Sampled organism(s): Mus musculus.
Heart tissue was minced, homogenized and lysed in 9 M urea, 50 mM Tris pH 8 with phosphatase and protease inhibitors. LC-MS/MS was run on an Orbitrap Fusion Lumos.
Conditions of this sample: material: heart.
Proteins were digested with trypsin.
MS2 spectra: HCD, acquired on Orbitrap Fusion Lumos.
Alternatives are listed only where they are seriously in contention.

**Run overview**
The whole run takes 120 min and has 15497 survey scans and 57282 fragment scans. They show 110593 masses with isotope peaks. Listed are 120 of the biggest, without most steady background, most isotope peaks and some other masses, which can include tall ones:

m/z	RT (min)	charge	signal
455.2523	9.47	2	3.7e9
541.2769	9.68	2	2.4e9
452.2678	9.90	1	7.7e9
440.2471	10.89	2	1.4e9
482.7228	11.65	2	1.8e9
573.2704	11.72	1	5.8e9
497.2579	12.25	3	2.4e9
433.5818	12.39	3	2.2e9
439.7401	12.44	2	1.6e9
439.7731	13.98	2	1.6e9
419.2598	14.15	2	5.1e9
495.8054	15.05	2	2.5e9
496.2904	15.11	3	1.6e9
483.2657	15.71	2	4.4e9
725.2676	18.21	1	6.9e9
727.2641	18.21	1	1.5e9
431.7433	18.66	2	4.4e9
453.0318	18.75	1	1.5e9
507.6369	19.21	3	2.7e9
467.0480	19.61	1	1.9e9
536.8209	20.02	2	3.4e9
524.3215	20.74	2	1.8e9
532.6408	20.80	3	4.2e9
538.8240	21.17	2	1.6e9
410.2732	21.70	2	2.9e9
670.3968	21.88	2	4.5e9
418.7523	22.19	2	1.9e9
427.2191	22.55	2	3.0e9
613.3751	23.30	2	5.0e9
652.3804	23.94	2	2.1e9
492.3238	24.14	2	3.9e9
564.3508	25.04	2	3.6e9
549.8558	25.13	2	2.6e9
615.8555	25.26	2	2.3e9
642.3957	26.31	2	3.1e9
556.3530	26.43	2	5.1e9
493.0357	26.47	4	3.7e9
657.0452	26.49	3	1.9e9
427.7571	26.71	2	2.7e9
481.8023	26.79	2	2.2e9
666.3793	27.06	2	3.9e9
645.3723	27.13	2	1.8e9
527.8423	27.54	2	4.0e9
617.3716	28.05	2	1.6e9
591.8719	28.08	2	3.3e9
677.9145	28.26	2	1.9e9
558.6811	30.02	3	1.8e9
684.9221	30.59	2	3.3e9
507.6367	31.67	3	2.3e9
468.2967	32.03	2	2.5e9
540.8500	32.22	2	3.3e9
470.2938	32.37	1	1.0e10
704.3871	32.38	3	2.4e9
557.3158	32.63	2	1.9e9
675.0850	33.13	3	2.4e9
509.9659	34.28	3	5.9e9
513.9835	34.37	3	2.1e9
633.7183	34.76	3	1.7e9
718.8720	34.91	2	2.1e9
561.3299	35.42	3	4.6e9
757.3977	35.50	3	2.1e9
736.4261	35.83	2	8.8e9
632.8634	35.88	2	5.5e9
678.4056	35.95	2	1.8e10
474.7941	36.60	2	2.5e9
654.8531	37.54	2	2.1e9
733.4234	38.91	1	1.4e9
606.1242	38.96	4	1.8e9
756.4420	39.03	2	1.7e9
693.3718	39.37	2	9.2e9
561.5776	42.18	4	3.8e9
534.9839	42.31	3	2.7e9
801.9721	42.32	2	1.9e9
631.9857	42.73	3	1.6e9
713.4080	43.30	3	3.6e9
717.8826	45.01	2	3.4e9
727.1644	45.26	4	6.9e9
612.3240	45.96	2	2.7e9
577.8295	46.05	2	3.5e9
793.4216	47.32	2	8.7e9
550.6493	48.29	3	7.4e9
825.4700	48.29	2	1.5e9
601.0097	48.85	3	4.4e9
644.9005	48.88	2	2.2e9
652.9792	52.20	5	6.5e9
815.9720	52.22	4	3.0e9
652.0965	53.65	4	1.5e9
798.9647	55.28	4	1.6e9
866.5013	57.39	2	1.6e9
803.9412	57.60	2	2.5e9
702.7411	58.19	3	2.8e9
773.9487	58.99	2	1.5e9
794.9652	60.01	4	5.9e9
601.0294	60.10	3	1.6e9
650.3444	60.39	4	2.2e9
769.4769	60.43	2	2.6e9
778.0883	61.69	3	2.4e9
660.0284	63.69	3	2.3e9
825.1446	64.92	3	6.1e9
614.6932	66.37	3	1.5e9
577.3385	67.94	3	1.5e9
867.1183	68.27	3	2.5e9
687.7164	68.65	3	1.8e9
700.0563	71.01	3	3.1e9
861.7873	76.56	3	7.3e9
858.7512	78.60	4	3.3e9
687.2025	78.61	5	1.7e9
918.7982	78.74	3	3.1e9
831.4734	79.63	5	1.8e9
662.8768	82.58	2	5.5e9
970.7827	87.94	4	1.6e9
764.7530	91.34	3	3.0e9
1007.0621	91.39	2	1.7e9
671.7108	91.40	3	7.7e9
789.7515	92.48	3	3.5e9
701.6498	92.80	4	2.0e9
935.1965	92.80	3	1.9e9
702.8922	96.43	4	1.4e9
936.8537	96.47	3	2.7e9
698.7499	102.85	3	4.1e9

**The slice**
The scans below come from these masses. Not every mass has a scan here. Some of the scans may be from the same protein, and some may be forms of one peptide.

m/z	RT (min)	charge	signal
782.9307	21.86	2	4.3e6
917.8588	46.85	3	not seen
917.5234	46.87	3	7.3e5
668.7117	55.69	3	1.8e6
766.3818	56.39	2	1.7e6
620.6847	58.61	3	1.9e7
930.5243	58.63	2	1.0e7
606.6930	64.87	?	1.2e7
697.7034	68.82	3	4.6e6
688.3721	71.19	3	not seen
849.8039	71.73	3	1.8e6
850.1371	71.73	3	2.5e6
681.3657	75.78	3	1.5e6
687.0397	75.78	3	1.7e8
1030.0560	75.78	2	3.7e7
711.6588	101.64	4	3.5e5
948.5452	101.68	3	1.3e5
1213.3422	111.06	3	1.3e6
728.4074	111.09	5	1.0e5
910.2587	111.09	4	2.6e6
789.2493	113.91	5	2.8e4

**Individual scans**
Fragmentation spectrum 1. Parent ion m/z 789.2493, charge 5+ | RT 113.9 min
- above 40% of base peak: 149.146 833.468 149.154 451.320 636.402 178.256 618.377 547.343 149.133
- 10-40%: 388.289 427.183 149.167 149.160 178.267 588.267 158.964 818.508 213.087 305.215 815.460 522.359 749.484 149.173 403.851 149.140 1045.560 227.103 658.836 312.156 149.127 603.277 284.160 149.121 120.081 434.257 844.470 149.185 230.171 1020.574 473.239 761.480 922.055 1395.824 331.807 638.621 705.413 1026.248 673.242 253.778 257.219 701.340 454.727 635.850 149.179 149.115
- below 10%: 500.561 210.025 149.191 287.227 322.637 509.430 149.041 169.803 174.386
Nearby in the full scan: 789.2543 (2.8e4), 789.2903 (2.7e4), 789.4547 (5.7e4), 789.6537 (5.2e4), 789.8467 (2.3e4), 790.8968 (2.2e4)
Identified fragments:
451.320  y1 +K[+304.2071]
522.359  y2 +A
636.402  y3 +N
749.484  y4 +I
434.257  b1 +[+304.2071]-E
547.343  b2 +L
618.377  b3 +A
705.413  b4 +S
833.468  b5 +Q
1045.560  b7 +PD
815.460  b5-H2O
312.156  int(PDV)
427.183  int(PDVD)
473.239  int(PEFV)
588.267  int(PEFVD)
120.081  immonium F
305.215  intact tag
Top candidate: [+304.2071]-ELASQPDVDGFLVGGASLK[+304.2071]PEFVDIINAK[+304.2071] (90%)

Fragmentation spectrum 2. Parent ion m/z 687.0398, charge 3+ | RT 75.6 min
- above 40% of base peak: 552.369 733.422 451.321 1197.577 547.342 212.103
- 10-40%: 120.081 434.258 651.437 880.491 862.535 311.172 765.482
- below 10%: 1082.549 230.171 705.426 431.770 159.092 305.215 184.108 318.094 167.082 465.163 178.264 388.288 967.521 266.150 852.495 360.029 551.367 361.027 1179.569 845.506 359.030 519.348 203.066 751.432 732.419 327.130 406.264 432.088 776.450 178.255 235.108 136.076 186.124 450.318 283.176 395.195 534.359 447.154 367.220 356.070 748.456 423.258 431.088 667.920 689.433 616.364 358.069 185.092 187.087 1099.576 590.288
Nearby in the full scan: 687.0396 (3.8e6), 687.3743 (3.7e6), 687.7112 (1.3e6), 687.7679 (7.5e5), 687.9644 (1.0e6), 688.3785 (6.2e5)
Identified fragments:
451.321  y1 +K[+304.2071]
552.369  y2 +T
651.437  y3 +V
765.482  y4 +N
862.535  y5 +P
431.770  y5++
434.258  b1 +[+304.2071]-E
547.342  b2 +L
733.422  b3 +W
880.491  b4 +F
967.521  b5 +S
1082.549  b6 +D
1197.577  b7 +D
534.359  y2-H2O
748.456  y4-NH3
845.506  y5-NH3
423.258  y5-NH3++
1179.569  b7-H2O
406.264  a1
519.348  a2
705.426  a3
852.495  a4
184.108  int(PN-CO)
203.066  int(SD)
212.103  int(PN)
235.108  int(FS)
311.172  int(PNV)
318.094  int(SDD)
327.130  int(DPN)
465.163  int(FSDD)
120.081  immonium F
159.092  immonium W
305.215  intact tag
Top candidate: [+304.2071]-ELWFSDDPNVTK[+304.2071] (99%)

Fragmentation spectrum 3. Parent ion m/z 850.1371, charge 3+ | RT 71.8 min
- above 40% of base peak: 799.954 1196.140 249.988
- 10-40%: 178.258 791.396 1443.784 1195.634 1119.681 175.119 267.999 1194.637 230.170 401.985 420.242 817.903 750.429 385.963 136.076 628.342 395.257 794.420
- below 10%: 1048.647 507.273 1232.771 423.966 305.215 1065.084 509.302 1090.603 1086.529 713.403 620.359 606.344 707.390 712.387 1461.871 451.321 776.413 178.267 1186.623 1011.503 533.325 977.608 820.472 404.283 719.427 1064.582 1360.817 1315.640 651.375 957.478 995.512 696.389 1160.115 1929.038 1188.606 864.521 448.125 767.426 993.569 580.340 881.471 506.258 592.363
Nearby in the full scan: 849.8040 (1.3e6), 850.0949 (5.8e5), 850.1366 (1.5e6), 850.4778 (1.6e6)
Identified fragments:
175.119  y1 +R
864.521  y4 +K[+304.2071]QE
977.608  y5 +L
1048.647  y6 +A
1119.681  y7 +A
1232.771  y8 +I
1360.817  y9 +Q
1461.871  y10 +T
1064.582  y16++
420.242  b1 +[+304.2071]-D
507.273  b2 +S
620.359  b3 +I
707.390  b4 +S
794.420  b5 +S
957.478  b6 +Y
1086.529  b7 +E
1315.640  b9 +TQ
776.413  b5-H2O
592.363  a3
136.076  immonium Y
305.215  intact tag
1065.084  y16++ 13C
Top candidate: [+304.2071]-DSISSYETQIAALK[+304.2071]QER at M+1 (99%)

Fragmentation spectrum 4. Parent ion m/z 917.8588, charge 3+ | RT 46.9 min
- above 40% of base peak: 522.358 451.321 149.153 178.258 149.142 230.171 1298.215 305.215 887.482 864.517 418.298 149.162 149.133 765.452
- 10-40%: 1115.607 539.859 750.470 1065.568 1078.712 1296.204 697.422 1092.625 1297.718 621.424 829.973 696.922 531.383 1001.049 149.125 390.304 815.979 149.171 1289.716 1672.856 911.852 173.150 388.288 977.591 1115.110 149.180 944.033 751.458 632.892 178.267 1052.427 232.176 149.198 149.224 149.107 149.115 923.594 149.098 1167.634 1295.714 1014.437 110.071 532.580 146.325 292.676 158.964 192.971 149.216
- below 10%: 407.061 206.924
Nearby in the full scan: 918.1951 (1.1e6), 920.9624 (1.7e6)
Identified fragments:
451.321  y1 +K[+304.2071]
522.358  y2 +A
621.424  y3 +V
750.470  y4 +E
864.517  y5 +N
977.591  y6 +L
1092.625  y7 +D
1672.856  y12
418.298  b1 +[+304.2071]-I
531.383  b2 +I
1078.712  b4 +K[+304.2071]D
539.859  b4++
632.892  b6++ +GE
696.922  b7++ +Q
765.452  b8++ +H
829.973  b9++ +E
887.482  b10++ +D
944.033  b11++ +L
1001.049  b12++ +N
1065.568  b13++ +E
1115.110  b14++ +V
390.304  a1
911.852  parent-NH3+++
110.071  immonium H
305.215  intact tag
697.422  b7++ 13C
1115.607  b14++ 13C
Top candidate: [+304.2071]-IIK[+304.2071]DGEQHEDLNEVAK[+304.2071] at M+1 (99%)

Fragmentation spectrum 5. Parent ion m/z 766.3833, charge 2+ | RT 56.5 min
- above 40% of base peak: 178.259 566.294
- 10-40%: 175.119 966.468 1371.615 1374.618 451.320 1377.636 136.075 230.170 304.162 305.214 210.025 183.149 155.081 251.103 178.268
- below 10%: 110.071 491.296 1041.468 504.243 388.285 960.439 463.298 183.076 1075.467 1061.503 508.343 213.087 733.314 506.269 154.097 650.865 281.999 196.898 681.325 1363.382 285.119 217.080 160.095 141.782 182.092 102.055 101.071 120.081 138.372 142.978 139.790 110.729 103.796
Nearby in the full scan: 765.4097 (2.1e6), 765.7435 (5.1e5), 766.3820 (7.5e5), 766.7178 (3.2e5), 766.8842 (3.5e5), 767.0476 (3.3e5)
Identified fragments:
175.119  y1 +R
304.162  y2 +E
566.294  y4 +VY
681.325  y5 +D
1041.468  y8 +TC[+57.0215]V
491.296  b1 +[+304.2071]-W
966.468  b5
463.298  a1
102.055  immonium E
136.075  immonium Y
305.214  intact tag
Top candidate: [+304.2071]-WTC[+57.0215]VDVYER (98%)

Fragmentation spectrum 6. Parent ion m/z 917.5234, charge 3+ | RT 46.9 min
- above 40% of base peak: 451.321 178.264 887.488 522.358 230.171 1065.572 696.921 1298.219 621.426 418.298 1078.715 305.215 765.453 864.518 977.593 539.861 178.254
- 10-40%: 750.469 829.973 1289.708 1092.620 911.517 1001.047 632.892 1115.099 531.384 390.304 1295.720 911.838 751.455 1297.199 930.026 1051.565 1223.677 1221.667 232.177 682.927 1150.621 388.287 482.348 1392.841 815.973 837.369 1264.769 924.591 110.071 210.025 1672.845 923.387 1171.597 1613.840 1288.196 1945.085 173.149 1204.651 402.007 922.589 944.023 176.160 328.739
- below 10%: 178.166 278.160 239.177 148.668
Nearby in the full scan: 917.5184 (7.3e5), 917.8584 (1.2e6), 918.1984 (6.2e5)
Identified fragments:
451.321  y1 +K[+304.2071]
522.358  y2 +A
621.426  y3 +V
750.469  y4 +E
864.518  y5 +N
977.593  y6 +L
1092.620  y7 +D
1221.667  y8 +E
1672.845  y12
418.298  b1 +[+304.2071]-I
531.384  b2 +I
482.348  b3++ +K[+304.2071]
1078.715  b4 +D
539.861  b4++
1264.769  b6 +GE
632.892  b6++
1392.841  b7 +Q
696.921  b7++
765.453  b8++ +H
829.973  b9++ +E
887.488  b10++ +D
944.023  b11++ +L
1001.047  b12++ +N
1065.572  b13++ +E
1115.099  b14++ +V
1150.621  b15++ +A
1204.651  y8-NH3
390.304  a1
911.517  parent-H2O+++
911.838  parent-NH3+++
110.071  immonium H
305.215  intact tag
Top candidate: [+304.2071]-IIK[+304.2071]DGEQHEDLNEVAK[+304.2071] (99%)

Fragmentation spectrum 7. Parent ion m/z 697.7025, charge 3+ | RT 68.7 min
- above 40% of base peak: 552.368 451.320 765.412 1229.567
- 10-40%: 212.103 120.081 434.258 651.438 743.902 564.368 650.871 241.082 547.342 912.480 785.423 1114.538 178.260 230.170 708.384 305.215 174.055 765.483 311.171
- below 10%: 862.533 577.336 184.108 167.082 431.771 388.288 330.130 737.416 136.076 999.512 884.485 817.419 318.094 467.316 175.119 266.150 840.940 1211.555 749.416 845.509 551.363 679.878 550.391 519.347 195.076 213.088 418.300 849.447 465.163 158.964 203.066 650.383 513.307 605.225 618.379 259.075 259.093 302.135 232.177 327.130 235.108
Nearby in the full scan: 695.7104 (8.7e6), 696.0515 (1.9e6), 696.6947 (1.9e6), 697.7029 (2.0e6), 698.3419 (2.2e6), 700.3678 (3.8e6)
Against scan 2, the neutral mass is about 31.99 Da heavier. Shared peaks include scan 2's b1, b2, y1, y2, y3, y4, y5 and y5++. Moved by the same mass: scan 2's b3 to 765.412, b4 to 912.480, b5 to 999.512, b6 to 1114.538, b7 to 1229.567.
Identified fragments:
451.320  y1 +K[+304.2071]
552.368  y2 +T
651.438  y3 +V
765.483  y4 +N
862.533  y5 +P
431.771  y5++
434.258  b1 +[+304.2071]-E
547.342  b2 +L
765.412  b3 +W[+31.9898]
912.480  b4 +F
999.512  b5 +S
1114.538  b6 +D
1229.567  b7 +D
845.509  y5-NH3
1211.555  b7-H2O
519.347  a2
737.416  a3
884.485  a4
184.108  int(PN-CO)
203.066  int(SD)
212.103  int(PN)
213.088  int(DP)
235.108  int(FS)
311.171  int(PNV)
318.094  int(SDD)
327.130  int(DPN)
465.163  int(FSDD)
120.081  immonium F
305.215  intact tag
Top candidate: [+304.2071]-ELW[+31.9898]FSDDPNVTK[+304.2071] (90%)

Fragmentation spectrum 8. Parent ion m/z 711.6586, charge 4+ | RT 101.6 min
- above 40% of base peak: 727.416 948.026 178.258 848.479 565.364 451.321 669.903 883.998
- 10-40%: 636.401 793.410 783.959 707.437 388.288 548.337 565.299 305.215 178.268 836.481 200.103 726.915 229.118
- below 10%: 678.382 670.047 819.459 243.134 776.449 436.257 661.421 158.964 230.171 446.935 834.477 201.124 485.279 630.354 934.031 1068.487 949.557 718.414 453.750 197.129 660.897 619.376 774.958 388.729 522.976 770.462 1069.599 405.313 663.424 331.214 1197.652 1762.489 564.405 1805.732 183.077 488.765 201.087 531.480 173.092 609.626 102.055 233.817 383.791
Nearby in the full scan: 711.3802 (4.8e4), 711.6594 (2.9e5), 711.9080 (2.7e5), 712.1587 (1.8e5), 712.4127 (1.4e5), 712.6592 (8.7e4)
Identified fragments:
451.321  y1 +K[+304.2071]
565.364  y2 +N
636.401  y3 +A
707.437  y4 +A
836.481  y5 +E
949.557  y6 +I
436.257  b1 +[+304.2071]-M
565.299  b2 +E
678.382  b3 +I
793.410  b4 +D
669.903  b6++ +LK[+304.2071]
727.416  b7++ +D
783.959  b8++ +L
848.479  b9++ +E
883.998  b10++ +A
948.026  b11++ +Q
548.337  y2-NH3
619.376  y3-NH3
819.459  y5-NH3
630.354  y9-H2O++
660.897  b6-H2O++
718.414  b7-H2O++
774.958  b8-H2O++
173.092  int(EA-CO)
183.077  int(EA-H2O)
200.103  int(AQ)
201.087  int(EA)
201.124  int(ID-CO)
229.118  int(ID)
243.134  int(EI)
661.421  int(DLK[+304.2071])
776.449  int(DLK[+304.2071]D)
102.055  immonium E
305.215  intact tag
Top candidate: [+304.2071]-MEIDLK[+304.2071]DLEAQIEAANK[+304.2071] (99%)

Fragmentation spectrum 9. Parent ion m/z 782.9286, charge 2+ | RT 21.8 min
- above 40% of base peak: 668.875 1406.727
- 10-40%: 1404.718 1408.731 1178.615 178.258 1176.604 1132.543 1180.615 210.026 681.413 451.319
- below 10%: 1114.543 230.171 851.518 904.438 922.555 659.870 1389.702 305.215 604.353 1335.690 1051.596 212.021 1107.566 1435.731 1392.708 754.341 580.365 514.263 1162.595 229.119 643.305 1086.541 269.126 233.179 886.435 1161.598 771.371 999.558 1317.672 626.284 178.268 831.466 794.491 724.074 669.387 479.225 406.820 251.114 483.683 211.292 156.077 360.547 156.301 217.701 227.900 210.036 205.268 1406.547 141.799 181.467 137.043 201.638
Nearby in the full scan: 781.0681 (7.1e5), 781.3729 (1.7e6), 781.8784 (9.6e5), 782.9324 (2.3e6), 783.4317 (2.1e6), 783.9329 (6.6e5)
Identified fragments:
451.319  y1 +K[+304.2071]
580.365  y2 +E
681.413  y3 +T
794.491  y4 +I
851.518  y5 +G
922.555  y6 +A
1051.596  y7 +E
604.353  y8++ +R
668.875  y9++ +E
229.119  b2 +LD
514.263  b4 +ER
643.305  b5 +E
771.371  b7 +AG
1114.543  b10 +ITE
659.870  y9-H2O++
626.284  b5-NH3
754.341  b7-NH3
1086.541  a10
305.215  intact tag
Top candidate: LDEREAGITEK[+304.2071] (99%)

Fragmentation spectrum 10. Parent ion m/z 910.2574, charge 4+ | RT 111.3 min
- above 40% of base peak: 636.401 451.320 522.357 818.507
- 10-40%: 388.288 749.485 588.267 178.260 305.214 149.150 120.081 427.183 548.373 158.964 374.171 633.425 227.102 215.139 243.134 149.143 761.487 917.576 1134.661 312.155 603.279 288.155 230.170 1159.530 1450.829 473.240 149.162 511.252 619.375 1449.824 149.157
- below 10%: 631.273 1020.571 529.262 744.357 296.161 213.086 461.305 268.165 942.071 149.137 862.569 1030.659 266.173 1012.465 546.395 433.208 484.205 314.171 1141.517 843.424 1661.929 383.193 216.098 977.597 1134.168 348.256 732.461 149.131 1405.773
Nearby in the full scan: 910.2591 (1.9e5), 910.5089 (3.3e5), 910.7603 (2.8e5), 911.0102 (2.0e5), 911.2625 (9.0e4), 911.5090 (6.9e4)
Against scan 1, the neutral mass is about 304.21 Da lighter. Shared peaks include scan 1's y1, y2, y3 and y4. Moved by the same mass: that scan's b2 to 243.134, b3 to 314.171, b5 to 529.262.
Identified fragments:
451.320  y1 +K[+304.2071]
522.357  y2 +A
636.401  y3 +N
749.485  y4 +I
862.569  y5 +I
977.597  y6 +D
1449.824  y10
1134.168  y16++
243.134  b2 +EL
314.171  b3 +A
529.262  b5 +SQ
1012.465  b10
1159.530  b11 +F
619.375  y3-NH3
732.461  y4-NH3
296.161  b3-H2O
383.193  b4-H2O
511.252  b5-H2O
1141.517  b11-H2O
215.139  a2
213.086  int(PD)
216.098  int(SQ)
227.102  int(PE)
312.155  int(PDV)
374.171  int(PEF)
427.183  int(PDVD)
433.208  int(DGFL)
473.240  int(PEFV)
484.205  int(PDVDG)
546.395  int(LK[+304.2071])
588.267  int(PEFVD)
631.273  int(PDVDGF)
633.425  int(SLK[+304.2071])
120.081  immonium F
305.214  intact tag
1134.661  y16++ 13C
1450.829  y10 13C
Top candidate: ELASQPDVDGFLVGGASLK[+304.2071]PEFVDIINAK[+304.2071] (90%)

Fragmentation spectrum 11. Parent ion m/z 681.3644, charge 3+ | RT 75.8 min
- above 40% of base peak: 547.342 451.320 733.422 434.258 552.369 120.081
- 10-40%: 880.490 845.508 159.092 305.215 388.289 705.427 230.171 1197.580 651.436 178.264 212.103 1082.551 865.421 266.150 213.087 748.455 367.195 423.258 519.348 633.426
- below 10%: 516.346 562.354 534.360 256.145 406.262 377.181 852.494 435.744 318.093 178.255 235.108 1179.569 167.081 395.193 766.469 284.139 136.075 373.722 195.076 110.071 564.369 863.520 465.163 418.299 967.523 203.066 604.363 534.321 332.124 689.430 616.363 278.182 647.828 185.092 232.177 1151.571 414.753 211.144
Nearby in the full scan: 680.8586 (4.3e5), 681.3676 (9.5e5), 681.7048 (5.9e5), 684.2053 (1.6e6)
Compared with scan 2, the neutral mass is about 17.03 Da lighter. The peaks in common include that scan's b3, b4, b5, b6, b7, y1, y2 and y3. Moved by the same mass, divided by the ion's charge: scan 2's y4 to 748.455, y5 to 845.508, y5++ to 423.258.
Identified fragments:
451.320  y1 +K[+304.2071]
552.369  y2 +T
651.436  y3 +V
748.455  y4 +N[-17.0265]
845.508  y5 +P
423.258  y5++
434.258  b1 +[+304.2071]-E
547.342  b2 +L
733.422  b3 +W
880.490  b4 +F
967.523  b5 +S
1082.551  b6 +D
1197.580  b7 +D
534.360  y2-H2O
633.426  y3-H2O
1179.569  b7-H2O
406.262  a1
519.348  a2
705.427  a3
852.494  a4
167.081  int(PN[-17.0265]-CO)
185.092  int(DP-CO)
195.076  int(PN[-17.0265])
203.066  int(SD)
213.087  int(DP)
235.108  int(FS)
318.093  int(SDD)
395.193  int(PN[-17.0265]VT)
465.163  int(FSDD)
120.081  immonium F
159.092  immonium W
305.215  intact tag
Top candidate: [+304.2071]-ELWFSDDPN[-17.0265]VTK[+304.2071] (75%); something else (25%)

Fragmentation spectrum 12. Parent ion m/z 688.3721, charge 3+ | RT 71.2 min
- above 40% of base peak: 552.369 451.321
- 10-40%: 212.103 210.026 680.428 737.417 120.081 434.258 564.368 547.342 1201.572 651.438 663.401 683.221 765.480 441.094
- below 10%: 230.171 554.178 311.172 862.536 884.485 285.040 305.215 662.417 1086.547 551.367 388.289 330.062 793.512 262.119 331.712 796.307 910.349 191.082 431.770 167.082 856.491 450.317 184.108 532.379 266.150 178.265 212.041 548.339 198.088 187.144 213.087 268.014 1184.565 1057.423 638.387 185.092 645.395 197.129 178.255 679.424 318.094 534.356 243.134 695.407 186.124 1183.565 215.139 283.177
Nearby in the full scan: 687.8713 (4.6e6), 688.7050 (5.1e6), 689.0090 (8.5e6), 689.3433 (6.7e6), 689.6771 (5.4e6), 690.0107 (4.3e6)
Compared with scan 2, this peptide measures about 4.00 Da heavier. The peaks in common include scan 2's b1, b2, y1, y2, y3, y4, y5 and y5++. Shifted by that mass: scan 2's b3 to 737.417, b4 to 884.485, b6 to 1086.547, b7 to 1201.572.
Identified fragments:
451.321  y1 +K[+304.2071]
552.369  y2 +T
651.438  y3 +V
765.480  y4 +N
862.536  y5 +P
431.770  y5++
434.258  b1 +[+304.2071]-E
547.342  b2 +L
737.417  b3 +W[+3.9949]
884.485  b4 +F
1086.547  b6 +SD
1201.572  b7 +D
534.356  y2-H2O
1183.565  b7-H2O
856.491  a4
184.108  int(PN-CO)
185.092  int(DP-CO)
212.103  int(PN)
213.087  int(DP)
311.172  int(PNV)
318.094  int(SDD)
120.081  immonium F
305.215  intact tag
1184.565  b7-H2O 13C
Top candidate: [+304.2071]-ELW[+3.9949]FSDDPNVTK[+304.2071] (90%)

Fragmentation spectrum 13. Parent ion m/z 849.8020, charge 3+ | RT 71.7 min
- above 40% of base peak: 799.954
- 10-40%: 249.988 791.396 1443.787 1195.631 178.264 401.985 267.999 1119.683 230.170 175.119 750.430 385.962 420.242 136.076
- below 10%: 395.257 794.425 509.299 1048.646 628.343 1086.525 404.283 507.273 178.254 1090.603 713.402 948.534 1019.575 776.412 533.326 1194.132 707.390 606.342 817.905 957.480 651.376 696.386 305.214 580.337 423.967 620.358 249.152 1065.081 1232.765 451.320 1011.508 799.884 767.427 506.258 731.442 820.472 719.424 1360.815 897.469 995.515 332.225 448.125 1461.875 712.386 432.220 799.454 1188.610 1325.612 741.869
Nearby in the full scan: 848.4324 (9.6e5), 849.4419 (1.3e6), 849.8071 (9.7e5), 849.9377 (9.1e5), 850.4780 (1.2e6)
Identified fragments:
175.119  y1 +R
432.220  y3 +QE
1048.646  y6 +ALK[+304.2071]
1119.683  y7 +A
1232.765  y8 +I
1360.815  y9 +Q
1461.875  y10 +T
731.442  y10++
420.242  b1 +[+304.2071]-D
507.273  b2 +S
620.358  b3 +I
707.390  b4 +S
794.425  b5 +S
957.480  b6 +Y
1086.525  b7 +E
776.412  b5-H2O
136.076  immonium Y
305.214  intact tag
Top candidate: [+304.2071]-DSISSYETQIAALK[+304.2071]QER (99%)
Further peaks fit a co-eluting peptide: [+304.2071]-DLYANNVLSGGTTM[+15.9949]YPGIADR (3+, m/z 850.09): b2 533.326, y6 628.343, b3 696.386, b4 767.427, b6 995.515

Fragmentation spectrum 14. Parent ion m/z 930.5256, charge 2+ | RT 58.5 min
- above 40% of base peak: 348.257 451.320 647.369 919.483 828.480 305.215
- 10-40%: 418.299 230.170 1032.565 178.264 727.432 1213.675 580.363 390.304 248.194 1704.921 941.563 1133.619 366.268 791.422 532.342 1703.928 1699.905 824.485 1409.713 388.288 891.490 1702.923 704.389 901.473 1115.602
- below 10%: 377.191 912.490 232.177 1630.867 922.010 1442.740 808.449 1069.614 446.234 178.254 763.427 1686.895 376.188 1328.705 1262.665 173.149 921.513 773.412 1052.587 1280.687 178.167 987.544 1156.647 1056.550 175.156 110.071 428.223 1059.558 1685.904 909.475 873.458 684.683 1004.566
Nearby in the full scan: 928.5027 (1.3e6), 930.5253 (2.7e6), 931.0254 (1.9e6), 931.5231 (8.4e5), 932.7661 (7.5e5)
Identified fragments:
451.320  y1 +K[+304.2071]
580.363  y2 +E
727.432  y3 +F
828.480  y4 +T
941.563  y5 +I
1069.614  y6 +Q
1156.647  y7 +S
1213.675  y8 +G
1328.705  y9 +D
1442.740  y10 +N
418.299  b1 +[+304.2071]-L
532.342  b2 +N
647.369  b3 +D
704.389  b4 +G
791.422  b5 +S
919.483  b6 +Q
1032.565  b7 +I
1133.619  b8 +T
1280.687  b9 +F
1409.713  b10 +E
1052.587  y6-NH3
773.412  b5-H2O
901.473  b6-H2O
1115.602  b8-H2O
1262.665  b9-H2O
390.304  a1
763.427  a5
891.490  a6
1004.566  a7
921.513  parent-H2O++
922.010  parent-NH3++
305.215  intact tag
Top candidate: [+304.2071]-LNDGSQITFEK[+304.2071] (99%)

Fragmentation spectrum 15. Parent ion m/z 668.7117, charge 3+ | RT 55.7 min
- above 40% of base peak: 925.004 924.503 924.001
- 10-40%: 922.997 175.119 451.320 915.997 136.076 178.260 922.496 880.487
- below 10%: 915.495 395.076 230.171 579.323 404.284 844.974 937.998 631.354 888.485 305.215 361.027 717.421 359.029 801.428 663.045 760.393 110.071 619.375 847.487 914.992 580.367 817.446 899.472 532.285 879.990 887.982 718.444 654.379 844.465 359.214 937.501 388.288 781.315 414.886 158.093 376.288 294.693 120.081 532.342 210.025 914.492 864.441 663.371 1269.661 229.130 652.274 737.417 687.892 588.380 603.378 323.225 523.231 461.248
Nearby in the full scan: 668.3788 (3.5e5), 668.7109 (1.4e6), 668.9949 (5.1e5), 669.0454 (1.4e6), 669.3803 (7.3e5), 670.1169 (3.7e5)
Identified fragments:
175.119  y1 +R
461.248  y5
532.285  y6 +A
631.354  y7 +V
760.393  y8 +E
579.323  y11++ +QIR
404.284  b1 +[+304.2071]-V
532.342  b2 +Q
619.375  b3 +S
718.444  b4 +V
847.487  b5 +E
844.465  b13++
879.990  b14++ +A
158.093  y1-NH3
229.130  y2-NH3
899.472  y9-NH3
1269.661  y12-NH3
376.288  a1
305.215  intact tag
844.974  b13++ 13C
880.487  b14++ 13C
Top candidate: [+304.2071]-VQSVEQIREVASGAAR (99%)

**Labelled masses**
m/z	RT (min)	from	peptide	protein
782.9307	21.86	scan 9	LDEREAGITEK[+304.2071]	Tpi1
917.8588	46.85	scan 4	[+304.2071]-IIK[+304.2071]DGEQHEDLNEVAK[+304.2071] at M+1	Aifm1
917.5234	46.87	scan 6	[+304.2071]-IIK[+304.2071]DGEQHEDLNEVAK[+304.2071]	Aifm1
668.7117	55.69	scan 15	[+304.2071]-VQSVEQIREVASGAAR	Ctbp1 (or a close relative)
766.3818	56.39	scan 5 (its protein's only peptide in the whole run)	[+304.2071]-WTC[+57.0215]VDVYER	Tsc22d4 (rests on one peptide)
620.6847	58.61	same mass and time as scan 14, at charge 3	[+304.2071]-LNDGSQITFEK[+304.2071]	Aifm1
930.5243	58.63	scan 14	[+304.2071]-LNDGSQITFEK[+304.2071]	Aifm1
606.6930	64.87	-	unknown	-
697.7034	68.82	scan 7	[+304.2071]-ELW[+31.9898]FSDDPNVTK[+304.2071]	Aifm1
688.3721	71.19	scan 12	[+304.2071]-ELW[+3.9949]FSDDPNVTK[+304.2071]	Aifm1
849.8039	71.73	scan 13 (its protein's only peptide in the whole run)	[+304.2071]-DSISSYETQIAALK[+304.2071]QER	Rabep2 (rests on one peptide)
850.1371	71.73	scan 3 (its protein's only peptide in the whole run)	[+304.2071]-DSISSYETQIAALK[+304.2071]QER at M+1	Rabep2 (rests on one peptide)
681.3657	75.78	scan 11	[+304.2071]-ELWFSDDPN[-17.0265]VTK[+304.2071] (uncertain)	Aifm1, if the peptide is right
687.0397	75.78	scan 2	[+304.2071]-ELWFSDDPNVTK[+304.2071]	Aifm1
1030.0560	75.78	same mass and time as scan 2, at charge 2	[+304.2071]-ELWFSDDPNVTK[+304.2071]	Aifm1
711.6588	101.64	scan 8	[+304.2071]-MEIDLK[+304.2071]DLEAQIEAANK[+304.2071]	Myh10
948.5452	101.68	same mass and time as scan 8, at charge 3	[+304.2071]-MEIDLK[+304.2071]DLEAQIEAANK[+304.2071]	Myh10
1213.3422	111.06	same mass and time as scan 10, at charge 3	ELASQPDVDGFLVGGASLK[+304.2071]PEFVDIINAK[+304.2071]	Tpi1
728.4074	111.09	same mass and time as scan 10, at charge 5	ELASQPDVDGFLVGGASLK[+304.2071]PEFVDIINAK[+304.2071]	Tpi1
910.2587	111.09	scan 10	ELASQPDVDGFLVGGASLK[+304.2071]PEFVDIINAK[+304.2071]	Tpi1
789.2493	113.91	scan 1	[+304.2071]-ELASQPDVDGFLVGGASLK[+304.2071]PEFVDIINAK[+304.2071]	Tpi1

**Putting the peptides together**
- Scans 1, 9 and 10: 2 peptides of Triosephosphate isomerase (Tpi1, P17751). These scans cover residues 132-142 and 220-248 of its 249 residues.
- Scans 2, 4, 6, 7, 12 and 14: 3 peptides of Apoptosis-inducing factor 1, mitochondrial (Aifm1, Q9Z0X1). These scans cover residues 177-188, 244-254 and 590-605 of its 612 residues. Scan 11 may belong here too.